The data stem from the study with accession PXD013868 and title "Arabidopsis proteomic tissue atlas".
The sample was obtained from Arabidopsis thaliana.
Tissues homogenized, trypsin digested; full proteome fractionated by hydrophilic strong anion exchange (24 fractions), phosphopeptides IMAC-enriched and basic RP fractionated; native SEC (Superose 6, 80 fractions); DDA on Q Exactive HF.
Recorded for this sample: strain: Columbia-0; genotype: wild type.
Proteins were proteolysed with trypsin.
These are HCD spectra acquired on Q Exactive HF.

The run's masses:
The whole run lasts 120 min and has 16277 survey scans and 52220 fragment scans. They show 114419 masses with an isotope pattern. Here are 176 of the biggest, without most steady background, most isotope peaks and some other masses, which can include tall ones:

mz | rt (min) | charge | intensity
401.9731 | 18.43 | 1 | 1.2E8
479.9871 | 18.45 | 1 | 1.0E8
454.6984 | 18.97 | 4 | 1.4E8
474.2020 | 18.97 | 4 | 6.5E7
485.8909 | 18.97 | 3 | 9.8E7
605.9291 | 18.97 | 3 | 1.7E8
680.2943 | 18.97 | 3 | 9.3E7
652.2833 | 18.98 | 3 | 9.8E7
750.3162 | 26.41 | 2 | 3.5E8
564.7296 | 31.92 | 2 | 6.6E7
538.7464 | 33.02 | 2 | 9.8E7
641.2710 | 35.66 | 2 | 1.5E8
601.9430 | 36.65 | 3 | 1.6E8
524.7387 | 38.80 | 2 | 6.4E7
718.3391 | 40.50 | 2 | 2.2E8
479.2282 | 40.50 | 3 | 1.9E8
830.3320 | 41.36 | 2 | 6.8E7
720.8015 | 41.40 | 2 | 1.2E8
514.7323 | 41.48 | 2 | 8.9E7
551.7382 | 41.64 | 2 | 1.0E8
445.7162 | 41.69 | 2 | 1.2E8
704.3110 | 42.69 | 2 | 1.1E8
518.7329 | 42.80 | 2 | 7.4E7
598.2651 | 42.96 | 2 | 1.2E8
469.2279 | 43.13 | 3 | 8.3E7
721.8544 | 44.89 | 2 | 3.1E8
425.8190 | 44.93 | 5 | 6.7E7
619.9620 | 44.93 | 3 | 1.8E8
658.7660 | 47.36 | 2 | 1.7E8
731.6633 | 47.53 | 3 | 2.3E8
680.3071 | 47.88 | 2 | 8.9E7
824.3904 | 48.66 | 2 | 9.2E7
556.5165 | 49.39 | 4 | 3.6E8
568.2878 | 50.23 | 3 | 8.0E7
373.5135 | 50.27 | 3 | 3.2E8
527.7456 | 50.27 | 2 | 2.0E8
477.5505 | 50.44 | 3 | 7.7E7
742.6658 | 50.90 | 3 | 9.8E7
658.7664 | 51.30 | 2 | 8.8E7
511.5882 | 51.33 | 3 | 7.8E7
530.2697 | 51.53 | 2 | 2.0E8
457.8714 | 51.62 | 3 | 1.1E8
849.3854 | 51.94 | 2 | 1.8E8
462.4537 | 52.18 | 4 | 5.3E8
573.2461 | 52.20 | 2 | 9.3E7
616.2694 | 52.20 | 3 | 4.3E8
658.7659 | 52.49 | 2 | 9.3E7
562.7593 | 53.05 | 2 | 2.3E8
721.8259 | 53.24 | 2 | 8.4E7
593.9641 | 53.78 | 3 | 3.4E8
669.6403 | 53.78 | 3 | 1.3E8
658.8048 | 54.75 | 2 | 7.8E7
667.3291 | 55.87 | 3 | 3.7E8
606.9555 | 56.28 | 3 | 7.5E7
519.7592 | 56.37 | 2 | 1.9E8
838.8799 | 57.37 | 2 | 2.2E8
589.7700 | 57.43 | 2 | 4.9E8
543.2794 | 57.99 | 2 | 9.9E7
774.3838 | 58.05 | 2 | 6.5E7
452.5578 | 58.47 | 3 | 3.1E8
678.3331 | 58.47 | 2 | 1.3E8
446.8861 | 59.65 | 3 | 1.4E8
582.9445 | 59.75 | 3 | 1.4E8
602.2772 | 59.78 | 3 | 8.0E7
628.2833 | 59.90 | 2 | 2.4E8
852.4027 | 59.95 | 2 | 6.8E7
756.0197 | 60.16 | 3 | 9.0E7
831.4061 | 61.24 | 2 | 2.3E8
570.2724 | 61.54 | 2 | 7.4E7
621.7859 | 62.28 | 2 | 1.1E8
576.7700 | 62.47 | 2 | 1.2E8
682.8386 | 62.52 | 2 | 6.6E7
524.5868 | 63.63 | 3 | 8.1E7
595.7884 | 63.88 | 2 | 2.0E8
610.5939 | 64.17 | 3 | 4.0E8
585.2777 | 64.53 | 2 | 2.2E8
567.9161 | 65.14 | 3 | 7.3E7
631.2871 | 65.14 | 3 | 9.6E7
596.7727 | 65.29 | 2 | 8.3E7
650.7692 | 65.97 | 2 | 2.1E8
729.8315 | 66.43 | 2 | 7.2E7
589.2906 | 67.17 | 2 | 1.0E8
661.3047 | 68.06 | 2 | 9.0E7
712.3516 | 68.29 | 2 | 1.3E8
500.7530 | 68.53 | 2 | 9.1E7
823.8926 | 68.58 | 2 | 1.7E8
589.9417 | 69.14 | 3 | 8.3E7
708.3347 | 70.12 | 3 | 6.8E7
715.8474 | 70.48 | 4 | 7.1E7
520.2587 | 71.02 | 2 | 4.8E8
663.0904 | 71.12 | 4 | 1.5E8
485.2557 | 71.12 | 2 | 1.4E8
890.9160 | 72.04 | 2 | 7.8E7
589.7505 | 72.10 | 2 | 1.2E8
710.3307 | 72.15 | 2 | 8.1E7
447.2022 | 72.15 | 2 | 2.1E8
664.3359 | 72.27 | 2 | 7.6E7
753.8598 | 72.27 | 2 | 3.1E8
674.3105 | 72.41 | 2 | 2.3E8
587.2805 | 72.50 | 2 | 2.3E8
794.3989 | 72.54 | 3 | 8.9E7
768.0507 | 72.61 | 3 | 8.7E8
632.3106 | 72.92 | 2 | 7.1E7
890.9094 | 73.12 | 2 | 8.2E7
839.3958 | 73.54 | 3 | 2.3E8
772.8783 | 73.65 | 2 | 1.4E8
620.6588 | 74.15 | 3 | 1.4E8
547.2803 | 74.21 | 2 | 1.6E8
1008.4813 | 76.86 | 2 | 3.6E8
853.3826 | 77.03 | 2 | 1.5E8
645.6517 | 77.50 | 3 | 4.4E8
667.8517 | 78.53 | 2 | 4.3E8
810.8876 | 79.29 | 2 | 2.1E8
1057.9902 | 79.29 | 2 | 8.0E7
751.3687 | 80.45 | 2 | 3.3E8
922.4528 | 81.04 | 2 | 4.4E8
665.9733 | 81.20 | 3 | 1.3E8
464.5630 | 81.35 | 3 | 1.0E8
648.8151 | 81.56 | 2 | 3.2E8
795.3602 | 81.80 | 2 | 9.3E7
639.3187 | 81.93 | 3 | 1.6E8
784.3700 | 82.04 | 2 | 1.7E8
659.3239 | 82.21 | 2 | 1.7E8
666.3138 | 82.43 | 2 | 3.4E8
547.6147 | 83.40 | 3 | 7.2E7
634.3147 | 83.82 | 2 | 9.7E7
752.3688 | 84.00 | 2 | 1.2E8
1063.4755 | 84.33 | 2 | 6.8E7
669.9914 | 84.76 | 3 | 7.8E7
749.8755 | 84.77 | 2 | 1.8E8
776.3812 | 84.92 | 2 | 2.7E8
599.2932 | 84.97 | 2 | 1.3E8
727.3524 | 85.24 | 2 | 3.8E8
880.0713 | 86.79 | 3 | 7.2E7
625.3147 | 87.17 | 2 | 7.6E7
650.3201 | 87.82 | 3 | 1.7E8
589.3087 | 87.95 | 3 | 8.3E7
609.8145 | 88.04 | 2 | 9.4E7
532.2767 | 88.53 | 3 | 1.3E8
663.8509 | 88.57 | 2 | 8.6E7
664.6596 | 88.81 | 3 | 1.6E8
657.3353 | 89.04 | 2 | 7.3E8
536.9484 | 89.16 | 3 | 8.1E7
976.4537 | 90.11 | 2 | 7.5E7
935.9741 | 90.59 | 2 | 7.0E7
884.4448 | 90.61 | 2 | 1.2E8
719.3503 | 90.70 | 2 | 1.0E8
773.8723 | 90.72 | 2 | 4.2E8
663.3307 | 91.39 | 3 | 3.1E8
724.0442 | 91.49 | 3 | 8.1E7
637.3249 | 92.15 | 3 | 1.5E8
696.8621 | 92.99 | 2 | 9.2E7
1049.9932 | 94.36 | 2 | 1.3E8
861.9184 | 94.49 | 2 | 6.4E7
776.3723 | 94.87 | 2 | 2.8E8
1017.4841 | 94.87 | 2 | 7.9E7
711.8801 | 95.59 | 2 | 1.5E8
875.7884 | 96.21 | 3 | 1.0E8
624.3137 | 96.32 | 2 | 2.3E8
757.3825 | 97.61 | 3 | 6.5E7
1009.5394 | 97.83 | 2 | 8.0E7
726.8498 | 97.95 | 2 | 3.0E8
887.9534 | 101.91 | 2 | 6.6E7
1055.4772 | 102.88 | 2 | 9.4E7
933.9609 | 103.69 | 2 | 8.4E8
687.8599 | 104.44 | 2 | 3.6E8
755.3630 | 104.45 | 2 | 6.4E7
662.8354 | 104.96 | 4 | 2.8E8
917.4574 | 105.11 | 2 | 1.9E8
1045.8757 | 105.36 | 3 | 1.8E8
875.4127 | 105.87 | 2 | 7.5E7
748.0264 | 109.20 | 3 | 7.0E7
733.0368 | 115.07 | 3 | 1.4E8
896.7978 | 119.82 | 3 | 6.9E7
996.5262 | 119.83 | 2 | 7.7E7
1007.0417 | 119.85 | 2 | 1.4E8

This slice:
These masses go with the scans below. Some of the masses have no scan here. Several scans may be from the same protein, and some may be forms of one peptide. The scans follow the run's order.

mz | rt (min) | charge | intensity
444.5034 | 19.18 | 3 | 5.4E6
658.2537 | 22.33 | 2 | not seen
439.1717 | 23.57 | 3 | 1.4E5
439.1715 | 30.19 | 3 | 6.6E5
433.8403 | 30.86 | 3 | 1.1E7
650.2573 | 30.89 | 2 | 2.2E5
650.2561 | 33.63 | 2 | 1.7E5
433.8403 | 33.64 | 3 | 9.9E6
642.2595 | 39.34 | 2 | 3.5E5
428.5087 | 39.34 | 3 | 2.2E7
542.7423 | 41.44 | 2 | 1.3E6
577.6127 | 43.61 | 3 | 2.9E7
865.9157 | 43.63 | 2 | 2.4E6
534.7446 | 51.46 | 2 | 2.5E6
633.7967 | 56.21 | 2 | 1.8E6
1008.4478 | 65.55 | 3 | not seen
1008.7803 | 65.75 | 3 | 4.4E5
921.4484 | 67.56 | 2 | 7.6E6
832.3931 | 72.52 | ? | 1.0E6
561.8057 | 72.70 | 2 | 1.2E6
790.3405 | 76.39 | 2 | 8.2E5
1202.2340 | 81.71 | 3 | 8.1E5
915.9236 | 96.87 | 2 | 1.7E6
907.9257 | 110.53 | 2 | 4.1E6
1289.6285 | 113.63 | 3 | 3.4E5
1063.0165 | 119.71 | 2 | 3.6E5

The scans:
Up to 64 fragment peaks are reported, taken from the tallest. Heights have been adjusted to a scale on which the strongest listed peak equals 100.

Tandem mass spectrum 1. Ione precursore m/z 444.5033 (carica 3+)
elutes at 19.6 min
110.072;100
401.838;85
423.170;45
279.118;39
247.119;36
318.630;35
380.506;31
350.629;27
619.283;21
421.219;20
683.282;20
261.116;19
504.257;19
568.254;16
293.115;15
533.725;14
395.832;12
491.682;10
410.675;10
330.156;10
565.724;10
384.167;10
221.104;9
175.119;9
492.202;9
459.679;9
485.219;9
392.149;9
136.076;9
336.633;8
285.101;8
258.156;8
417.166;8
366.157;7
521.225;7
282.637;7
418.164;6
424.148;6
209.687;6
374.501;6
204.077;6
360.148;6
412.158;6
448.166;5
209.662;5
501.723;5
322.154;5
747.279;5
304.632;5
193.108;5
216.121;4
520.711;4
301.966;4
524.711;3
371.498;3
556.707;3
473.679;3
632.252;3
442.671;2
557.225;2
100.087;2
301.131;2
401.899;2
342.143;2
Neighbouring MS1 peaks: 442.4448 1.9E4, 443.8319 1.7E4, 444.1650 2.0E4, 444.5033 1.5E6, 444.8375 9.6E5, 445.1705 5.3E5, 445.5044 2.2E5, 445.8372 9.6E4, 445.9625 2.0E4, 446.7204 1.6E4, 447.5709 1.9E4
Interpreted peaks:
* 175.12 = y1
* 632.25 = y4
* 747.28 = y5
* 442.67 = y6++
* 285.10 = b2
* 448.17 = b3
* 293.12 = b4++
* 350.63 = b5++
* 221.10 = b2-CH4SO
* 384.17 = b3-CH4SO
* 521.23 = b4-CH4SO
* 423.17 = p-CH4SO+++
* 110.07 = imm. H
* 136.08 = imm. Y
Likeliest peptide: HM(ox)YHDMYM(diox)R [speculative, 20%]; HM(ox)YHDM(diox)YMR [speculative, 15%]; other [fair, 65%]

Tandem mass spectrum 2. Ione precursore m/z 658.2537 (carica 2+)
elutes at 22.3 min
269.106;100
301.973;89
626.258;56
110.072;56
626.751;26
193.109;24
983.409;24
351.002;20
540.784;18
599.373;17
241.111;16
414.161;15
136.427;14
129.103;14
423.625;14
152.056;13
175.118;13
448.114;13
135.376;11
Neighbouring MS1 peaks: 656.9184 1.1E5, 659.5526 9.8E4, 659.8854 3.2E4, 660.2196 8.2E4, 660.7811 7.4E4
Interpreted peaks:
* 175.12 = y1
* 269.11 = b2
* 983.41 = y7-CH4SO
* 414.16 = b3-H2O
* 241.11 = a2
* 626.26 = p-CH4SO++
* 110.07 = imm. H
Likeliest peptide: HMYHDM(ox)YM(ox)R [good, 90%]

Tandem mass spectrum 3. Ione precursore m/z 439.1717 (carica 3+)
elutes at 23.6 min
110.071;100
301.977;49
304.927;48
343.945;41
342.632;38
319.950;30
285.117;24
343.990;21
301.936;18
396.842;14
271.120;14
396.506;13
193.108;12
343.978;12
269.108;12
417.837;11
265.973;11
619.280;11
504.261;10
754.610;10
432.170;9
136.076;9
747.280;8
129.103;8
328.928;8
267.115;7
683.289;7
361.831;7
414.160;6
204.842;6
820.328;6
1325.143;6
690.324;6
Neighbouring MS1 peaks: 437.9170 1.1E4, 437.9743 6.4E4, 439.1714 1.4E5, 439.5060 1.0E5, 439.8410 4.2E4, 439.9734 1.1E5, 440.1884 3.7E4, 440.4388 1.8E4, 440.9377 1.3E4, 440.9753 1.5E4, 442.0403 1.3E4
Interpreted peaks:
* 747.28 = y5
* 269.11 = b2
* 432.17 = b3
* 285.12 = b4++
* 342.63 = b5++
* 414.16 = b3-H2O
* 417.84 = p-CH4SO+++
* 110.07 = imm. H
* 136.08 = imm. Y
Likeliest peptide: HMYHDM(ox)YM(ox)R [firm, 99%]

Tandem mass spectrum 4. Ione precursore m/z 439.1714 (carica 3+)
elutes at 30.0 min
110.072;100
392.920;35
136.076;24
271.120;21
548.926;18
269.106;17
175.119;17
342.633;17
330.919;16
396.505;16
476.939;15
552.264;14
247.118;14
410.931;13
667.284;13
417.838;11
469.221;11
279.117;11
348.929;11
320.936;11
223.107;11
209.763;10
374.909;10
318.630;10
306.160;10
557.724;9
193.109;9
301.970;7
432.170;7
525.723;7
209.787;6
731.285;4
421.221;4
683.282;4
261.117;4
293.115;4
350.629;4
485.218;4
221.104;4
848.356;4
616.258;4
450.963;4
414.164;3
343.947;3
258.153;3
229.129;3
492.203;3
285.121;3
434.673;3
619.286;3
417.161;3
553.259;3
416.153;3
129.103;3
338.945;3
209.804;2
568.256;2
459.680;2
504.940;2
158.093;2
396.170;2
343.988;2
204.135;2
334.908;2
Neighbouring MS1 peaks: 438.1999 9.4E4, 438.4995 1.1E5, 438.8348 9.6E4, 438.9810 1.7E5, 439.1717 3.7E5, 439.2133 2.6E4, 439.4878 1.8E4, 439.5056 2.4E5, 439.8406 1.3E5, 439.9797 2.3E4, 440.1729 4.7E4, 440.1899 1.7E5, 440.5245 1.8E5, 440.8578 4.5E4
Interpreted peaks:
* 175.12 = y1
* 306.16 = y2
* 469.22 = y3
* 616.26 = y4
* 731.29 = y5
* 434.67 = y6++
* 293.12 = b4++
* 350.63 = b5++
* 158.09 = y1-NH3
* 552.26 = y4-CH4SO
* 667.28 = y5-CH4SO
* 221.10 = b2-CH4SO
* 417.84 = p-CH4SO+++
* 110.07 = imm. H
* 136.08 = imm. Y
Likeliest peptide: HM(ox)YHDM(ox)YMR [good, 85%]; HMYH(ox)DM(ox)YMR [speculative, 5%]

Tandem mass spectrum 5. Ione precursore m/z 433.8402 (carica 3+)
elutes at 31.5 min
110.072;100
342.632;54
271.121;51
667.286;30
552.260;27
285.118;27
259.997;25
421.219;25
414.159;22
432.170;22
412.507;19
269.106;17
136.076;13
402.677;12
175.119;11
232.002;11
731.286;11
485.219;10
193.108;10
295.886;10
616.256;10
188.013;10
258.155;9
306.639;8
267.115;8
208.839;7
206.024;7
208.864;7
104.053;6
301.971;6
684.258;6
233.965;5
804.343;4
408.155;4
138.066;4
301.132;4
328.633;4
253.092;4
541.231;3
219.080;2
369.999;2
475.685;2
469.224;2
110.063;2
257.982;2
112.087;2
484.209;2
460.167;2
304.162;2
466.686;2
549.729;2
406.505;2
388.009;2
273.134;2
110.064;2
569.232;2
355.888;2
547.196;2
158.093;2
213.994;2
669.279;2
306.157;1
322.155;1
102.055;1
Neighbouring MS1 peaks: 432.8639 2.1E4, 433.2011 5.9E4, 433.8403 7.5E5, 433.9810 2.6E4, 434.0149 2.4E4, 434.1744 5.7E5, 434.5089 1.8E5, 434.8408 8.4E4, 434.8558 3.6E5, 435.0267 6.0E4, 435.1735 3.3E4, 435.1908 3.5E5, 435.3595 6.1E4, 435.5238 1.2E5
Against scan 4, the neutral mass is about 15.99 Da lighter. Shared peaks include scan 4's y1, y4 and y5. Moved by the same mass, divided by the ion's charge: scan 4's b4++ to 285.12, b5++ to 342.63.
Interpreted peaks:
* 175.12 = y1
* 322.16 = y2
* 485.22 = y3
* 616.26 = y4
* 731.29 = y5
* 269.11 = b2
* 432.17 = b3
* 569.23 = b4
* 285.12 = b4++
* 684.26 = b5
* 342.63 = b5++
* 408.16 = b6++
* 158.09 = y1-NH3
* 258.16 = y2-CH4SO
* 421.22 = y3-CH4SO
* 552.26 = y4-CH4SO
* 667.29 = y5-CH4SO
* 804.34 = y6-CH4SO
* 414.16 = b3-H2O
* 541.23 = a4
* 412.51 = p-CH4SO+++
* 253.09 = int HD
* 273.13 = int YH-CO
* 301.13 = int YH
* 547.20 = int MYHD
* 104.05 = imm. M
* 110.07 = imm. H
* 112.09 = imm. R-NH3
* 136.08 = imm. Y
Likeliest peptide: HMYHDMYM(ox)R [good, 95%]

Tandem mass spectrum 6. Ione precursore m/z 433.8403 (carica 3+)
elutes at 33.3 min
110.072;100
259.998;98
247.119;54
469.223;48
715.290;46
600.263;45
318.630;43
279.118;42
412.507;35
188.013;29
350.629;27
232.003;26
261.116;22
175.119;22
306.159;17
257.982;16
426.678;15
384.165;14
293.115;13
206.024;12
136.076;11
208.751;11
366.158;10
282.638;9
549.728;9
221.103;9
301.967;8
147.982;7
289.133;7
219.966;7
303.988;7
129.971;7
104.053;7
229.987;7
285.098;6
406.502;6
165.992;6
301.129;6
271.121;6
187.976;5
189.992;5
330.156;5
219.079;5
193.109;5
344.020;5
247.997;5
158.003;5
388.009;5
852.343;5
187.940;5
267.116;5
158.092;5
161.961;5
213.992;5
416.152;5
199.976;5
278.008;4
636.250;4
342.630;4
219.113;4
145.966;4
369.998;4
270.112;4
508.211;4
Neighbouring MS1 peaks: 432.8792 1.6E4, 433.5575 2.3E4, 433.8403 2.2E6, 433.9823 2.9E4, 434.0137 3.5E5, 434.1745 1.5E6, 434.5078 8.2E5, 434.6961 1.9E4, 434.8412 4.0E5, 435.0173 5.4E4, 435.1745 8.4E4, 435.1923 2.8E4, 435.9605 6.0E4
Compared with scan 4, the neutral mass is about 15.99 Da lighter. Recurring here: that scan's b4++, b5++, y1, y2 and y3. Shifted by that mass, divided by the ion's charge: that scan's y4 to 600.26, y5 to 715.29, y6++ to 426.68.
Interpreted peaks:
* 175.12 = y1
* 306.16 = y2
* 469.22 = y3
* 600.26 = y4
* 715.29 = y5
* 852.34 = y6
* 426.68 = y6++
* 508.21 = y7++
* 285.10 = b2
* 293.12 = b4++
* 350.63 = b5++
* 416.15 = b6++
* 158.09 = y1-NH3
* 289.13 = y2-NH3
* 221.10 = b2-CH4SO
* 384.17 = b3-CH4SO
* 636.25 = b5-CH4SO
* 412.51 = p-CH4SO+++
* 104.05 = imm. M
* 110.07 = imm. H
* 136.08 = imm. Y
Likeliest peptide: HM(ox)YHDMYMR [firm, 99%]

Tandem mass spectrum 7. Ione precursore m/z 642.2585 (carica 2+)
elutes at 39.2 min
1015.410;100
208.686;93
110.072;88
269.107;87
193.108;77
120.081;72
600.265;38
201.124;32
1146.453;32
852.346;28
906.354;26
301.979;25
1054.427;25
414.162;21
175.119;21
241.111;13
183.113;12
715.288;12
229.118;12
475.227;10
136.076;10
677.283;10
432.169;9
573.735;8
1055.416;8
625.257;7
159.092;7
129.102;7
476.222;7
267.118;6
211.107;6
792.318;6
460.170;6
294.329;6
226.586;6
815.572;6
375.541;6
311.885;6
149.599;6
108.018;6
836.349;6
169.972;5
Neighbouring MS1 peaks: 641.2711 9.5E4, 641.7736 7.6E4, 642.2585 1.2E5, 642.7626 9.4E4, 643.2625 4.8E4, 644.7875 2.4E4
Against scan 5, the neutral mass is about 16.00 Da lighter. Recurring here: scan 5's b2, b3 and y1. Shifted by that mass: that scan's y4 to 600.27, y5 to 715.29.
Interpreted peaks:
* 175.12 = y1
* 600.27 = y4
* 715.29 = y5
* 852.35 = y6
* 1015.41 = y7
* 1146.45 = y8
* 573.74 = y8++
* 269.11 = b2
* 432.17 = b3
* 414.16 = b3-H2O
* 241.11 = a2
* 110.07 = imm. H
* 136.08 = imm. Y
Likeliest peptide: HMYHDMYMR [firm, 99%]

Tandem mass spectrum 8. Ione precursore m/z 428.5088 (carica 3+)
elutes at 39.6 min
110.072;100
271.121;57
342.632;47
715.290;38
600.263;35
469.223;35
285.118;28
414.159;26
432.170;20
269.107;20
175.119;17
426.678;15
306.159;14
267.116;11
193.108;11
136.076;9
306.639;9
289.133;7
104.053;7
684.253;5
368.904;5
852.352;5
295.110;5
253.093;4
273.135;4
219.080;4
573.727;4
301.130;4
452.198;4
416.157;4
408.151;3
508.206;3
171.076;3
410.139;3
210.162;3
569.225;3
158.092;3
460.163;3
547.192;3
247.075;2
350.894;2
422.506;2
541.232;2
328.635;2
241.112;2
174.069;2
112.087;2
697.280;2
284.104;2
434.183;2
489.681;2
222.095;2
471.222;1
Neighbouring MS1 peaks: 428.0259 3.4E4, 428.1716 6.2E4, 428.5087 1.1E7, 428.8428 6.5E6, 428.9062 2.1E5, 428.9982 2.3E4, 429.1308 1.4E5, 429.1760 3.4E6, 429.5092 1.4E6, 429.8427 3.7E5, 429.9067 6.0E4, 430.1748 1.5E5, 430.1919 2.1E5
Same neutral mass as scan 7, in a different charge state and at about the same time. Shared peaks include scan 7's b2, b3, y1, y4, y5, y6 and y8++.
Interpreted peaks:
* 175.12 = y1
* 306.16 = y2
* 469.22 = y3
* 600.26 = y4
* 715.29 = y5
* 852.35 = y6
* 426.68 = y6++
* 508.21 = y7++
* 573.73 = y8++
* 269.11 = b2
* 432.17 = b3
* 569.23 = b4
* 285.12 = b4++
* 684.25 = b5
* 342.63 = b5++
* 408.15 = b6++
* 489.68 = b7++
* 158.09 = y1-NH3
* 289.13 = y2-NH3
* 452.20 = y3-NH3
* 697.28 = y5-H2O
* 414.16 = b3-H2O
* 241.11 = a2
* 541.23 = a4
* 422.51 = p-H2O+++
* 219.08 = int DM-CO
* 247.08 = int DM
* 253.09 = int HD
* 267.12 = int MY-CO
* 273.14 = int YH-CO
* 295.11 = int MY
* 301.13 = int YH
* 410.14 = int DMY
* 416.16 = int YHD
* 104.05 = imm. M
* 110.07 = imm. H
* 112.09 = imm. R-NH3
* 136.08 = imm. Y
Likeliest peptide: HMYHDMYMR [firm, 99%]

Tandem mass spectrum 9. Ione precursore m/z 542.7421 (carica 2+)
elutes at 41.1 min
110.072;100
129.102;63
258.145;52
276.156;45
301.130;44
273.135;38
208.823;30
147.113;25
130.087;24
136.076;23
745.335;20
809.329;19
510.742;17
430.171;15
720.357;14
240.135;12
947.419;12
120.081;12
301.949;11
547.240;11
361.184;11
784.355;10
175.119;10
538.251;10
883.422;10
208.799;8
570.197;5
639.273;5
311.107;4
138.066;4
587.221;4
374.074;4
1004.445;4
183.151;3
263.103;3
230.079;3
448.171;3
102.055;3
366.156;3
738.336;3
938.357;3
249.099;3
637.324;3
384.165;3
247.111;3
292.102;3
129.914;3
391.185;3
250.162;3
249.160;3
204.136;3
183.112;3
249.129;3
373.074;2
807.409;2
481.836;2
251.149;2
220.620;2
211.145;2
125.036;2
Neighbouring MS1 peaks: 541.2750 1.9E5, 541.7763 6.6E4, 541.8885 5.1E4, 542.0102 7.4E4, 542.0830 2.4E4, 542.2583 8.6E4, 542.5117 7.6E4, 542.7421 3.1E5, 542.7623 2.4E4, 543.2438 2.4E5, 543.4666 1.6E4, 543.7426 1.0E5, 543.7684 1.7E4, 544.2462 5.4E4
Interpreted peaks:
* 147.11 = y1
* 276.16 = y2
* 391.19 = y3
* 538.25 = y4
* 637.32 = y5
* 784.36 = y6
* 947.42 = y7
* 301.13 = b2
* 547.24 = b4
* 809.33 = b6
* 129.10 = y1-H2O
* 130.09 = y1-NH3
* 258.15 = y2-H2O
* 720.36 = y6-CH4SO
* 384.17 = y6-NH3++
* 883.42 = y7-CH4SO
* 745.34 = b6-CH4SO
* 273.14 = a2
* 510.74 = p-CH4SO++
* 247.11 = int M(ox)V
* 263.10 = int FD
* 311.11 = int YM(ox)
* 102.06 = imm. E
* 110.07 = imm. H
* 120.08 = imm. F
* 136.08 = imm. Y
Likeliest peptide: HYM(ox)VFDEK [firm, 99%]

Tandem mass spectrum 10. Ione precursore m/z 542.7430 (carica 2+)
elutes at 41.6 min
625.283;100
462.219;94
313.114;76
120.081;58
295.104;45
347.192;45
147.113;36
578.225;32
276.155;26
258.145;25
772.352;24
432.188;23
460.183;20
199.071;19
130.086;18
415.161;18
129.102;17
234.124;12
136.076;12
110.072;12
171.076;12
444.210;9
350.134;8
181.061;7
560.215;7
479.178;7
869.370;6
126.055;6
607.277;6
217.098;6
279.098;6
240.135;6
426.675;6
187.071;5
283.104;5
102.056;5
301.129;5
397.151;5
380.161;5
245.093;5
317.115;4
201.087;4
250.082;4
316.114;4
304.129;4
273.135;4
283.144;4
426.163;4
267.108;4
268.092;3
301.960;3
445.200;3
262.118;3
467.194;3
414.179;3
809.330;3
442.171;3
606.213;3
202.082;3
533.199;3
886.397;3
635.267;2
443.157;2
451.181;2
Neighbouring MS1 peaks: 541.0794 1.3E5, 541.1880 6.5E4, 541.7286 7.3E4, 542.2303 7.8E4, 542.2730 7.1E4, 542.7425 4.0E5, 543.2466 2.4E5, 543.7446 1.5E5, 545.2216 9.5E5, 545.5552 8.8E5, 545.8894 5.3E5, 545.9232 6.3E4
Same precursor as scan 9. The peaks in common include scan 9's b2, b6, y1 and y2.
Interpreted peaks:
* 147.11 = y1
* 276.16 = y2
* 301.13 = b2
* 809.33 = b6
* 129.10 = y1-H2O
* 130.09 = y1-NH3
* 258.15 = y2-H2O
* 273.14 = a2
* 102.06 = imm. E
* 110.07 = imm. H
* 120.08 = imm. F
* 136.08 = imm. Y
Likeliest peptide: HYM(ox)VFDEK [tentative, 60%]; DYAEDSKEK [speculative, 5%]; other [speculative, 35%]

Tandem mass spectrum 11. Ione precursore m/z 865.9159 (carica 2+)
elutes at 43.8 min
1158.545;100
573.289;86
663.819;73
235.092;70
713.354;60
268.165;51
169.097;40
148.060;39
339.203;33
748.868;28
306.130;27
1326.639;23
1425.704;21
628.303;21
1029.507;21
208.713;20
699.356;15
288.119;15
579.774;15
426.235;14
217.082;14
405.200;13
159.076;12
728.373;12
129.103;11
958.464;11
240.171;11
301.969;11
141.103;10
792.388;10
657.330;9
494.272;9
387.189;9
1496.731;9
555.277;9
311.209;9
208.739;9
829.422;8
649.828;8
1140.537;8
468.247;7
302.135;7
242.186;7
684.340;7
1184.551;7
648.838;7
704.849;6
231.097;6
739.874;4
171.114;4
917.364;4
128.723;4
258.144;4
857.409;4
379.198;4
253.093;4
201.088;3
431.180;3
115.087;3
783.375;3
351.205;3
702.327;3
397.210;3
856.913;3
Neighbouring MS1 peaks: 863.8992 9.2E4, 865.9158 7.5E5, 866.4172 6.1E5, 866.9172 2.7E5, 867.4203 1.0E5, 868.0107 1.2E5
Interpreted peaks:
* 148.06 = y1
* 235.09 = y2
* 306.13 = y3
* 405.20 = y4
* 573.29 = y6
* 702.33 = y7
* 242.19 = b2
* 494.27 = b4
* 657.33 = b5
* 728.37 = b6
* 829.42 = b7
* 958.46 = b8
* 1029.51 = b9
* 1158.55 = b10
* 579.77 = b10++
* 628.30 = b11++
* 1326.64 = b12
* 663.82 = b12++
* 1425.70 = b13
* 713.35 = b13++
* 1496.73 = b14
* 748.87 = b14++
* 792.39 = b15++
* 217.08 = y2-H2O
* 288.12 = y3-H2O
* 387.19 = y4-H2O
* 555.28 = y6-H2O
* 1140.54 = b10-H2O
* 704.85 = b13-NH3++
* 739.87 = b14-H2O++
* 783.38 = b15-H2O++
* 856.91 = p-H2O++
* 857.41 = p-NH3++
* 141.10 = int PA-CO
* 159.08 = int AS
* 169.10 = int PA
* 171.11 = int AV
* 201.09 = int EA
* 231.10 = int TE
* 253.09 = int HD
* 258.14 = int VAS
* 268.17 = int PAV
* 302.14 = int ATE
* 339.20 = int PAVA
* 397.21 = int EPAV
* 426.24 = int PAVAS
* 431.18 = int TEAE
Likeliest peptide: IKHDYATEAEPAVASE [firm, 99%]

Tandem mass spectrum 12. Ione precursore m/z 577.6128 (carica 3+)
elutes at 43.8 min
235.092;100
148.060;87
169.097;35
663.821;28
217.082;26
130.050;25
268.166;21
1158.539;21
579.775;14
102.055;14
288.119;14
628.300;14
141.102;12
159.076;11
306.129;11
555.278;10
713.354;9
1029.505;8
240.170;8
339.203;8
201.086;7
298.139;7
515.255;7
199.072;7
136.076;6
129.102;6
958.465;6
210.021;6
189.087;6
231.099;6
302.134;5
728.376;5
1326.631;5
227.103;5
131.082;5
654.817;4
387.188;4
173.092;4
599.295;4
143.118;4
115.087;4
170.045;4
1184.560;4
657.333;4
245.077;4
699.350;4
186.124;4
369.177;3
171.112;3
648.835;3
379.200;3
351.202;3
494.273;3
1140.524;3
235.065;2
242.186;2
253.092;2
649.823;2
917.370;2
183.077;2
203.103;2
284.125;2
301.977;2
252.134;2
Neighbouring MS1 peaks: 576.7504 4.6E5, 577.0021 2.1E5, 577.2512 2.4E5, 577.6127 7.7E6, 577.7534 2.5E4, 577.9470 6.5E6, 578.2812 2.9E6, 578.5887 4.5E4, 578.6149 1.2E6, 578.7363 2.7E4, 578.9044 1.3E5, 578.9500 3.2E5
Same neutral mass as scan 11, at another charge and at about the same time. Shared peaks include scan 11's b10++, b11++, b12, b12++, b13++, y1, y2 and y3.
Interpreted peaks:
* 148.06 = y1
* 235.09 = y2
* 306.13 = y3
* 242.19 = b2
* 494.27 = b4
* 657.33 = b5
* 728.38 = b6
* 958.47 = b8
* 1029.51 = b9
* 515.26 = b9++
* 1158.54 = b10
* 579.78 = b10++
* 628.30 = b11++
* 1326.63 = b12
* 663.82 = b12++
* 713.35 = b13++
* 130.05 = y1-H2O
* 217.08 = y2-H2O
* 288.12 = y3-H2O
* 387.19 = y4-H2O
* 555.28 = y6-H2O
* 1140.52 = b10-H2O
* 654.82 = b12-H2O++
* 131.08 = int AS-CO
* 141.10 = int PA-CO
* 143.12 = int AV-CO
* 159.08 = int AS
* 169.10 = int PA
* 171.11 = int AV
* 173.09 = int AT
* 183.08 = int EA-H2O
* 201.09 = int EA
* 203.10 = int TE-CO
* 227.10 = int EP
* 231.10 = int TE
* 253.09 = int HD
* 268.17 = int PAV
* 284.13 = int ATE-H2O
* 298.14 = int AEP
* 302.13 = int ATE
* 339.20 = int PAVA
* 369.18 = int AEPA
* 102.06 = imm. E
* 136.08 = imm. Y
Likeliest peptide: IKHDYATEAEPAVASE [firm, 99%]

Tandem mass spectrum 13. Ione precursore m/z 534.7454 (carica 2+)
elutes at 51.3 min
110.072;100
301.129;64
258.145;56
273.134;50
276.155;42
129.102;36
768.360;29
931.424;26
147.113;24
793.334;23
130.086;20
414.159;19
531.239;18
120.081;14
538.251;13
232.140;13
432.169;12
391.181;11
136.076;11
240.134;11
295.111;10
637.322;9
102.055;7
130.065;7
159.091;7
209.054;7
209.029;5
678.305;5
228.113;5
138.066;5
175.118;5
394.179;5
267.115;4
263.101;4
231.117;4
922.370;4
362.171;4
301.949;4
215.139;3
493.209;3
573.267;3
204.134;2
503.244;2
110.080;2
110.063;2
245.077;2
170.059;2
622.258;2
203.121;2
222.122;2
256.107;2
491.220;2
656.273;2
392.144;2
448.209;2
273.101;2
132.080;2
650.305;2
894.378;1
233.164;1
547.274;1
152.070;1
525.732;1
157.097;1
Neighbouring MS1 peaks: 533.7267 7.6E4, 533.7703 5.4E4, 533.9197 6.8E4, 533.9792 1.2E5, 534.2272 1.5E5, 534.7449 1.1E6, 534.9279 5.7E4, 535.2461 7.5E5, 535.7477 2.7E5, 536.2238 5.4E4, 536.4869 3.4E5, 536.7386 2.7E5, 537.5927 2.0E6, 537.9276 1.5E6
Compared with scan 9, the neutral mass is about 15.99 Da lighter. Shared peaks include that scan's b2, y1, y2, y3, y4 and y5. Moved by the same mass: that scan's b4 to 531.24, b6 to 793.33, y6 to 768.36, y7 to 931.42.
Interpreted peaks:
* 147.11 = y1
* 276.16 = y2
* 391.18 = y3
* 538.25 = y4
* 637.32 = y5
* 768.36 = y6
* 931.42 = y7
* 301.13 = b2
* 432.17 = b3
* 531.24 = b4
* 678.31 = b5
* 793.33 = b6
* 922.37 = b7
* 129.10 = y1-H2O
* 130.09 = y1-NH3
* 258.15 = y2-H2O
* 414.16 = b3-H2O
* 273.13 = a2
* 503.24 = a4
* 894.38 = a7
* 203.12 = int MV-CO
* 231.12 = int MV
* 245.08 = int DE
* 263.10 = int FD
* 267.12 = int YM-CO
* 295.11 = int YM
* 362.17 = int VFD
* 392.14 = int FDE
* 394.18 = int YMV
* 493.21 = int MVFD
* 102.06 = imm. E
* 110.07 = imm. H
* 120.08 = imm. F
* 136.08 = imm. Y
Likeliest peptide: HYMVFDEK [firm, 99%]

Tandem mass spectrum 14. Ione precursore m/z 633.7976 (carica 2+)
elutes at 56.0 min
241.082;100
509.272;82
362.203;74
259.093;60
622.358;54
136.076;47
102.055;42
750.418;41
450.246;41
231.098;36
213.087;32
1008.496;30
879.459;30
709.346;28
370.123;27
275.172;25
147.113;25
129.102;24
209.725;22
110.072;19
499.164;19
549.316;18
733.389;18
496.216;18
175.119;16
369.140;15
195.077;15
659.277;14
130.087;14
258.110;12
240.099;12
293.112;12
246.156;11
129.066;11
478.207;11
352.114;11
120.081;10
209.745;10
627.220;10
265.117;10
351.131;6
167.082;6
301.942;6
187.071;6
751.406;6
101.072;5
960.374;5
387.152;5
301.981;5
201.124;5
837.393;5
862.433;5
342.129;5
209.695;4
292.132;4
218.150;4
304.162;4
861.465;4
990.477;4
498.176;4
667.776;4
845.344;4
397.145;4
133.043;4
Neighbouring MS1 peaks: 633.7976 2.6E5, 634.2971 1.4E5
Interpreted peaks:
* 147.11 = y1
* 218.15 = y2
* 275.17 = y3
* 362.20 = y4
* 509.27 = y5
* 622.36 = y6
* 750.42 = y7
* 879.46 = y8
* 1008.50 = y9
* 259.09 = b2
* 129.10 = y1-H2O
* 130.09 = y1-NH3
* 201.12 = y2-NH3
* 733.39 = y7-NH3
* 862.43 = y8-NH3
* 241.08 = b2-H2O
* 370.12 = b3-H2O
* 499.16 = b4-H2O
* 627.22 = b5-H2O
* 102.06 = a1
* 231.10 = a2
* 129.07 = int GA
* 240.10 = int EQ-H2O
* 258.11 = int EQ
* 292.13 = int FSG
* 369.14 = int EEQ-H2O
* 387.15 = int EEQ
* 101.07 = imm. Q
* 120.08 = imm. F
Likeliest peptide: EEEEQLFSGAK [firm, 99%]
Likely also present: HGDSVYGEDTQC(cam)VGFAR, charge 3, m/z 633.27; its peaks: y1 175.12, y2 246.16, b4 397.15, y4 450.25, b5 496.22, y5 549.32, b6 659.28, y6 709.35, b8 845.34, b9 960.37

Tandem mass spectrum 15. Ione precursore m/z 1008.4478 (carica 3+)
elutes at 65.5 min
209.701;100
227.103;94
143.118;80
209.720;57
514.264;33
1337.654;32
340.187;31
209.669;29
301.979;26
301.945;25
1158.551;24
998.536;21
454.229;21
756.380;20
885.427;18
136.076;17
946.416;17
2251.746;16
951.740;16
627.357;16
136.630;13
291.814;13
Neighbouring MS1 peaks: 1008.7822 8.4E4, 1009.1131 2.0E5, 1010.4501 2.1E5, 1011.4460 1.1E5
Interpreted peaks:
* 514.26 = y4
* 627.36 = y5
* 756.38 = y6
* 885.43 = y7
* 1158.55 = y9
* 946.42 = y16-NH3++
* 143.12 = a2
* 340.19 = int PEL
* 136.08 = imm. Y
Likeliest peptide: AVPELN(deam)GSGC(cam)QQNGNSSYC(cam)LEEIHTEK with an M+1 precursor [speculative, 25%]; AVPELNGSGC(cam)QQN(deam)GNSSYC(cam)LEEIHTEK with an M+1 precursor [speculative, 20%]; AVPELNGSGC(cam)QQNGNSSYC(cam)LEEIHTEK with an M+2 precursor [speculative, 10%]; other [tentative, 45%]

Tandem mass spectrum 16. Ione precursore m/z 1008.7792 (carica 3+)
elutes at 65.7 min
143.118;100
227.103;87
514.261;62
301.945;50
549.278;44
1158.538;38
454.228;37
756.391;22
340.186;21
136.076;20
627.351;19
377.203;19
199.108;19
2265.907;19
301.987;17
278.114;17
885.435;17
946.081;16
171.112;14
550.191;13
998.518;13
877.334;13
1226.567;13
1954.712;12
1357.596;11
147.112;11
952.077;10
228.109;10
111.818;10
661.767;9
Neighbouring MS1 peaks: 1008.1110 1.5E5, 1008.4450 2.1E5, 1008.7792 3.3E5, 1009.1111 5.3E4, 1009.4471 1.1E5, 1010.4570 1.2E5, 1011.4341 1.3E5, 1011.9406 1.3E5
Interpreted peaks:
* 147.11 = y1
* 377.20 = y3
* 514.26 = y4
* 627.35 = y5
* 756.39 = y6
* 885.44 = y7
* 998.52 = y8
* 1158.54 = y9
* 171.11 = b2
* 143.12 = a2
* 199.11 = int PE-CO
* 227.10 = int PE
* 340.19 = int PEL
* 136.08 = imm. Y
* 228.11 = int PE isotope
Likeliest peptide: AVPELN(deam)GSGC(cam)QQNGNSSYC(cam)LEEIHTEK with an M+2 precursor [tentative, 40%]; AVPELNGSGC(cam)QQN(deam)GNSSYC(cam)LEEIHTEK with an M+2 precursor [speculative, 35%]; AVPELNGSGC(cam)QQNGN(deam)SSYC(cam)LEEIHTEK with an M+2 precursor [speculative, 5%]; other [speculative, 20%]

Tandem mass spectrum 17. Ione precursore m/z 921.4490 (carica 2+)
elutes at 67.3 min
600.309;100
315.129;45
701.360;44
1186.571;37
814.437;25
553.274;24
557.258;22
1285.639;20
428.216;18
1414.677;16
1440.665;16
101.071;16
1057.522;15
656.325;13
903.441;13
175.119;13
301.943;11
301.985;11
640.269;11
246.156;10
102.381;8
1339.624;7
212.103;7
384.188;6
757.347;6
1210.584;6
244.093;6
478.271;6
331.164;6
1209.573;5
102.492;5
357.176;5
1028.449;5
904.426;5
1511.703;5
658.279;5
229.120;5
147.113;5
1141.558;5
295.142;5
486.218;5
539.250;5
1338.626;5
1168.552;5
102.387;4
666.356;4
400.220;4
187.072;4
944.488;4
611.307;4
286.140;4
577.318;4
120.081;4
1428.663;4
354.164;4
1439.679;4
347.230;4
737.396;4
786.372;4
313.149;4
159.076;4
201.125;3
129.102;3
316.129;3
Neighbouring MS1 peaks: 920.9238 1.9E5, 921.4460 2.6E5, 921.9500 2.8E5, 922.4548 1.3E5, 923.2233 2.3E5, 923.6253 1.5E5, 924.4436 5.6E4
Interpreted peaks:
* 175.12 = y1
* 246.16 = y2
* 600.31 = y5
* 701.36 = y6
* 814.44 = y7
* 1057.52 = y9
* 1186.57 = y10
* 1285.64 = y11
* 1414.68 = y12
* 187.07 = b2
* 315.13 = b3
* 428.22 = b4
* 557.26 = b5
* 656.33 = b6
* 1028.45 = b9
* 1339.62 = b12
* 1168.55 = y10-H2O
* 539.25 = b5-H2O
* 159.08 = a2
* 400.22 = a4
* 201.13 = int EV-CO
* 229.12 = int EV
* 244.09 = int DQ
* 357.18 = int DQL
* 486.22 = int DQLE
* 101.07 = imm. Q
Likeliest peptide: ADQLEVENELTPQEAR [firm, 99%]

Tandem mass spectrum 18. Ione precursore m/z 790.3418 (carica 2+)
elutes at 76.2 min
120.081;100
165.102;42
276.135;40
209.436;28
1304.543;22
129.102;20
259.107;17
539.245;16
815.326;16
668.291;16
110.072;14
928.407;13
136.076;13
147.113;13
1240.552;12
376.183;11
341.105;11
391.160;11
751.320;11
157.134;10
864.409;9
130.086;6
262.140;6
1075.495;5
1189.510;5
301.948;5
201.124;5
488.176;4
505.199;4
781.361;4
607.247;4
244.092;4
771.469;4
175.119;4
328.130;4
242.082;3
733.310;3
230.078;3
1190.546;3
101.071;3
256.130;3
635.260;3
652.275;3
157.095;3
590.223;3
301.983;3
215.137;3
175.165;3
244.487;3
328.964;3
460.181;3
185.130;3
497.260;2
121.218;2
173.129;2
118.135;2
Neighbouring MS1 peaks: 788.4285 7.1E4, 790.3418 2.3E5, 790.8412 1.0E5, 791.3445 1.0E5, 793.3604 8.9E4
Interpreted peaks:
* 147.11 = y1
* 262.14 = y2
* 376.18 = y3
* 539.25 = y4
* 668.29 = y5
* 815.33 = y6
* 928.41 = y7
* 1189.51 = y9
* 1304.54 = y10
* 276.14 = b2
* 391.16 = b3
* 505.20 = b4
* 652.28 = b5
* 129.10 = y1-H2O
* 130.09 = y1-NH3
* 751.32 = y6-CH4SO
* 864.41 = y7-CH4SO
* 1240.55 = y10-CH4SO
* 259.11 = b2-NH3
* 488.18 = b4-NH3
* 230.08 = int DN
* 244.09 = int QD
* 101.07 = imm. Q
* 120.08 = imm. F
* 136.08 = imm. Y
Likeliest peptide: FQDNFLM(ox)EYNDK [firm, 99%]

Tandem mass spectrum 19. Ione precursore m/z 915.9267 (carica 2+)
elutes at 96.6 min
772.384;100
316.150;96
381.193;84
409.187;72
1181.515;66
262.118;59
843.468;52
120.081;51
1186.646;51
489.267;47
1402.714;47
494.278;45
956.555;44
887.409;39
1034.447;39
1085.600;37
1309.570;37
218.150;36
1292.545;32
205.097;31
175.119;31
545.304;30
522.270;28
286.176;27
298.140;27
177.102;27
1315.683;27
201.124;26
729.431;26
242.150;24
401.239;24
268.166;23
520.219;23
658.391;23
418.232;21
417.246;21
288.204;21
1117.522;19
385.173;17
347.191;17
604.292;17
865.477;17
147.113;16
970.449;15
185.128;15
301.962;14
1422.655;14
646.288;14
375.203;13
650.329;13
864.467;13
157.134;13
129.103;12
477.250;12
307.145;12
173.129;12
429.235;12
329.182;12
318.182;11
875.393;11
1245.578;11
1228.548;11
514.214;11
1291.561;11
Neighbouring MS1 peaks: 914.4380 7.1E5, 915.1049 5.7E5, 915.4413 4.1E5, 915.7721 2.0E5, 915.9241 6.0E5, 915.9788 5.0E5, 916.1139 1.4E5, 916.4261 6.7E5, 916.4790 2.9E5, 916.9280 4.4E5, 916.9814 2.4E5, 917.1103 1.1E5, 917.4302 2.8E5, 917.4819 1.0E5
Interpreted peaks:
* 147.11 = y1
* 218.15 = y2
* 347.19 = y3
* 418.23 = y4
* 489.27 = y5
* 604.29 = y6
* 772.38 = y8
* 887.41 = y9
* 1034.45 = y10
* 1181.52 = y11
* 1309.57 = y12
* 1422.66 = y13
* 205.10 = b2
* 262.12 = b3
* 409.19 = b4
* 522.27 = b5
* 650.33 = b6
* 129.10 = y1-H2O
* 201.12 = y2-NH3
* 329.18 = y3-H2O
* 970.45 = y10-CH4SO
* 1117.52 = y11-CH4SO
* 1245.58 = y12-CH4SO
* 1291.56 = y12-H2O
* 1292.55 = y12-NH3
* 646.29 = y12-H2O++
* 177.10 = a2
* 381.19 = a4
* 494.28 = a5
* 242.15 = int IQ
* 318.18 = int GFI
* 120.08 = imm. F
Likeliest peptide: GFGFIQFM(ox)DPADAAEAK [firm, 99%]

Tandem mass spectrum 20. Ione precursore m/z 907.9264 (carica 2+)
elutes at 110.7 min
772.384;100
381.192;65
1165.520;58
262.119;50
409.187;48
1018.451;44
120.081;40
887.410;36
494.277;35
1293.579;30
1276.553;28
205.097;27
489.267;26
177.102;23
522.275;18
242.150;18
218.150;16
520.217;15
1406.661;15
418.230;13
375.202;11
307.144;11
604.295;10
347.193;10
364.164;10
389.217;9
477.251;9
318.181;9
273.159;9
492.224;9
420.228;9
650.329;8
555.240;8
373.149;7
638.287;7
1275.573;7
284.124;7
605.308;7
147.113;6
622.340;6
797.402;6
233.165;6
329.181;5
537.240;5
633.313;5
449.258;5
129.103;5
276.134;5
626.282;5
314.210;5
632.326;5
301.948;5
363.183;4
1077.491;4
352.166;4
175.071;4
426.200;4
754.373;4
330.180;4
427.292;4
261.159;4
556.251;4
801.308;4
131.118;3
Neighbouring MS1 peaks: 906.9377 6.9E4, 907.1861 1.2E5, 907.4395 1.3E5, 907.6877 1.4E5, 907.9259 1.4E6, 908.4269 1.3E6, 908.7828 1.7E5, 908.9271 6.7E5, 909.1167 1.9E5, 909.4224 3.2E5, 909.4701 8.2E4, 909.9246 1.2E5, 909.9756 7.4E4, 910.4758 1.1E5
Against scan 19, the neutral mass is about 16.00 Da lighter. Shared peaks include that scan's y1, y2, y3, y4, y5, y6, y8 and y9. Shifted by that mass: scan 19's y10 to 1018.45, y11 to 1165.52, y12 to 1293.58, y13 to 1406.66.
Interpreted peaks:
* 147.11 = y1
* 218.15 = y2
* 347.19 = y3
* 418.23 = y4
* 489.27 = y5
* 604.30 = y6
* 772.38 = y8
* 887.41 = y9
* 1018.45 = y10
* 1165.52 = y11
* 1293.58 = y12
* 1406.66 = y13
* 205.10 = b2
* 262.12 = b3
* 409.19 = b4
* 522.28 = b5
* 650.33 = b6
* 797.40 = b7
* 129.10 = y1-H2O
* 329.18 = y3-H2O
* 754.37 = y8-H2O
* 1275.57 = y12-H2O
* 1276.55 = y12-NH3
* 638.29 = y12-H2O++
* 632.33 = b6-H2O
* 177.10 = a2
* 381.19 = a4
* 494.28 = a5
* 233.17 = int FI-CO
* 242.15 = int IQ
* 261.16 = int FI
* 276.13 = int QF
* 284.12 = int DPA
* 318.18 = int GFI
* 352.17 = int FGF
* 389.22 = int FIQ
* 426.20 = int PADAA
* 555.24 = int PADAAE
* 120.08 = imm. F
Likeliest peptide: GFGFIQFMDPADAAEAK [firm, 99%]

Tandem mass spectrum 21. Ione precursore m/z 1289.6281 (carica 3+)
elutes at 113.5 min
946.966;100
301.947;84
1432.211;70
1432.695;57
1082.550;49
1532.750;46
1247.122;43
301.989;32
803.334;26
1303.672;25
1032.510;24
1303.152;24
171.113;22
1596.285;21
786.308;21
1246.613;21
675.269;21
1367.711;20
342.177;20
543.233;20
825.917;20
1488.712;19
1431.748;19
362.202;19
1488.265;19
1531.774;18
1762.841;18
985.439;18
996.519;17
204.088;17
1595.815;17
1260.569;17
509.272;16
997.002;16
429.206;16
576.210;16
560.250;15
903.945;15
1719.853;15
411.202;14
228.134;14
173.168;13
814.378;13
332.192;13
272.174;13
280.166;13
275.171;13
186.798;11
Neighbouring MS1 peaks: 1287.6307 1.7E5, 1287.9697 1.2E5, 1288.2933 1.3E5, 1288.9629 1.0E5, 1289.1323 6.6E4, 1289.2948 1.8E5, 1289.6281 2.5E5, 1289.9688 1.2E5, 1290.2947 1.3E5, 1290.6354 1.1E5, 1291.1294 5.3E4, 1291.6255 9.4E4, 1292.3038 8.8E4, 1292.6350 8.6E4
Interpreted peaks:
* 275.17 = y3
* 362.20 = y4
* 509.27 = y5
* 946.97 = y17++
* 996.52 = y18++
* 1082.55 = y20++
* 1246.61 = y23++
* 1303.15 = y24++
* 1488.27 = y27++
* 1531.77 = y28++
* 1595.82 = y29++
* 171.11 = b2
* 228.13 = b3
* 342.18 = b4
* 429.21 = b5
* 560.25 = b6
* 675.27 = b7
* 803.33 = b8
* 1260.57 = b12
* 411.20 = b5-H2O
* 786.31 = b8-NH3
* 985.44 = b10-H2O
* 1247.12 = y23++ isotope
Likeliest peptide: VAGNSMDQSIEQLNDVTAVSGVNLREEEEQLFSGAK with an M+2 precursor [fair, 80%]; other [speculative, 20%]

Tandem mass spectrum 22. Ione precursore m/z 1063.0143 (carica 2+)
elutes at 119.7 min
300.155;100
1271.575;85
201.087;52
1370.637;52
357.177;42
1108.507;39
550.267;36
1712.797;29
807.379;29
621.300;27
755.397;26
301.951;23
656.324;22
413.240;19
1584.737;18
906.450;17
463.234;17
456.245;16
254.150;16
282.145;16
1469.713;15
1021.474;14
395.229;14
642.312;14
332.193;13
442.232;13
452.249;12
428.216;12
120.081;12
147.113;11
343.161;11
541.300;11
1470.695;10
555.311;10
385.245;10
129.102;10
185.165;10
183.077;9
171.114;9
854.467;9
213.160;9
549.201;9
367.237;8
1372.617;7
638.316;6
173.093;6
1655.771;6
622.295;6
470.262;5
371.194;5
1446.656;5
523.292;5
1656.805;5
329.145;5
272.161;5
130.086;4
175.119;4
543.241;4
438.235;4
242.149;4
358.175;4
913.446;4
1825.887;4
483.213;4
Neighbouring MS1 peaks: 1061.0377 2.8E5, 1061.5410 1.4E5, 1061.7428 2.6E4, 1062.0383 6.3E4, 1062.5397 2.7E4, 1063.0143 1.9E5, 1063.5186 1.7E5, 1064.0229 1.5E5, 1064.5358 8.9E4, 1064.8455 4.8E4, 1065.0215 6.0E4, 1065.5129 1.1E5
Interpreted peaks:
* 147.11 = y1
* 332.19 = y3
* 463.23 = y4
* 550.27 = y5
* 621.30 = y6
* 807.38 = y7
* 906.45 = y8
* 1021.47 = y9
* 1108.51 = y10
* 1271.58 = y11
* 1370.64 = y12
* 1469.71 = y13
* 1584.74 = y14
* 1655.77 = y15
* 1712.80 = y16
* 1825.89 = y17
* 913.45 = y17++
* 201.09 = b2
* 300.16 = b3
* 413.24 = b4
* 470.26 = b5
* 541.30 = b6
* 656.32 = b7
* 755.40 = b8
* 854.47 = b9
* 129.10 = y1-H2O
* 130.09 = y1-NH3
* 183.08 = b2-H2O
* 282.15 = b3-H2O
* 395.23 = b4-H2O
* 452.25 = b5-H2O
* 523.29 = b6-H2O
* 638.32 = b7-H2O
* 173.09 = a2
* 272.16 = a3
* 385.25 = a4
* 171.11 = int AV
* 185.17 = int VI-CO
* 213.16 = int VI
* 242.15 = int IGA
* 343.16 = int GADV
* 357.18 = int IGAD
Likeliest peptide: EAVIGADVVYSDVWASMGQK [firm, 99%]

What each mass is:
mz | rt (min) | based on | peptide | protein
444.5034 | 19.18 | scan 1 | HM(ox)YHDMYM(diox)R (only a guess) | RPL19A, if the peptide is right
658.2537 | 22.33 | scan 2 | HMYHDM(ox)YM(ox)R | RPL19A
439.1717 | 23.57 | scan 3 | HMYHDM(ox)YM(ox)R | RPL19A
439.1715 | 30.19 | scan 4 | HM(ox)YHDM(ox)YMR (site uncertain) | RPL19A
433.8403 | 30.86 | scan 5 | HMYHDMYM(ox)R | RPL19A
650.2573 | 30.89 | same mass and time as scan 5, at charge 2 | HMYHDMYM(ox)R | RPL19A
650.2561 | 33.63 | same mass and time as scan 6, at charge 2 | HM(ox)YHDMYMR | RPL19A
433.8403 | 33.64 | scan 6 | HM(ox)YHDMYMR | RPL19A
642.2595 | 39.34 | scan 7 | HMYHDMYMR | RPL19A
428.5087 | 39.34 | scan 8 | HMYHDMYMR | RPL19A
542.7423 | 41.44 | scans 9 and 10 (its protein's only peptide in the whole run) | HYM(ox)VFDEK | RTNLB6 (rests on one peptide)
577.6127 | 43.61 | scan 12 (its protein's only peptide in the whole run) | IKHDYATEAEPAVASE | MPC4 (rests on one peptide)
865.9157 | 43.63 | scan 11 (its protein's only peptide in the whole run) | IKHDYATEAEPAVASE | MPC4 (rests on one peptide)
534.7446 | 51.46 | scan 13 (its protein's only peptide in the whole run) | HYMVFDEK | RTNLB6 (rests on one peptide)
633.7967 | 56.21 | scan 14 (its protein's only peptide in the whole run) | EEEEQLFSGAK | TAF4B (rests on one peptide)
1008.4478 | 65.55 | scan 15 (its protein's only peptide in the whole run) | AVPELN(deam)GSGC(cam)QQNGNSSYC(cam)LEEIHTEK with an M+1 precursor (only a guess) | MYN21.1, if the peptide is right (rests on one peptide)
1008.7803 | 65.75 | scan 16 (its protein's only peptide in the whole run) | AVPELN(deam)GSGC(cam)QQNGNSSYC(cam)LEEIHTEK with an M+2 precursor (uncertain) | MYN21.1 (rests on one peptide)
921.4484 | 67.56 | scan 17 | ADQLEVENELTPQEAR | ALA3
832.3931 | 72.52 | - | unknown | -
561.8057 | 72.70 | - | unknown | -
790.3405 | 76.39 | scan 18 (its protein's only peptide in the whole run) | FQDNFLM(ox)EYNDK | CSN6A (rests on one peptide)
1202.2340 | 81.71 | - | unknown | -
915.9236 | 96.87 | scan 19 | GFGFIQFM(ox)DPADAAEAK | SCL30A
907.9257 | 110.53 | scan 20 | GFGFIQFMDPADAAEAK | SCL30A
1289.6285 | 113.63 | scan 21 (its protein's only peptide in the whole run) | VAGNSMDQSIEQLNDVTAVSGVNLREEEEQLFSGAK with an M+2 precursor (uncertain) | TAF4B, if the peptide is right (rests on one peptide)
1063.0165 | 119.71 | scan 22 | EAVIGADVVYSDVWASMGQK | OTC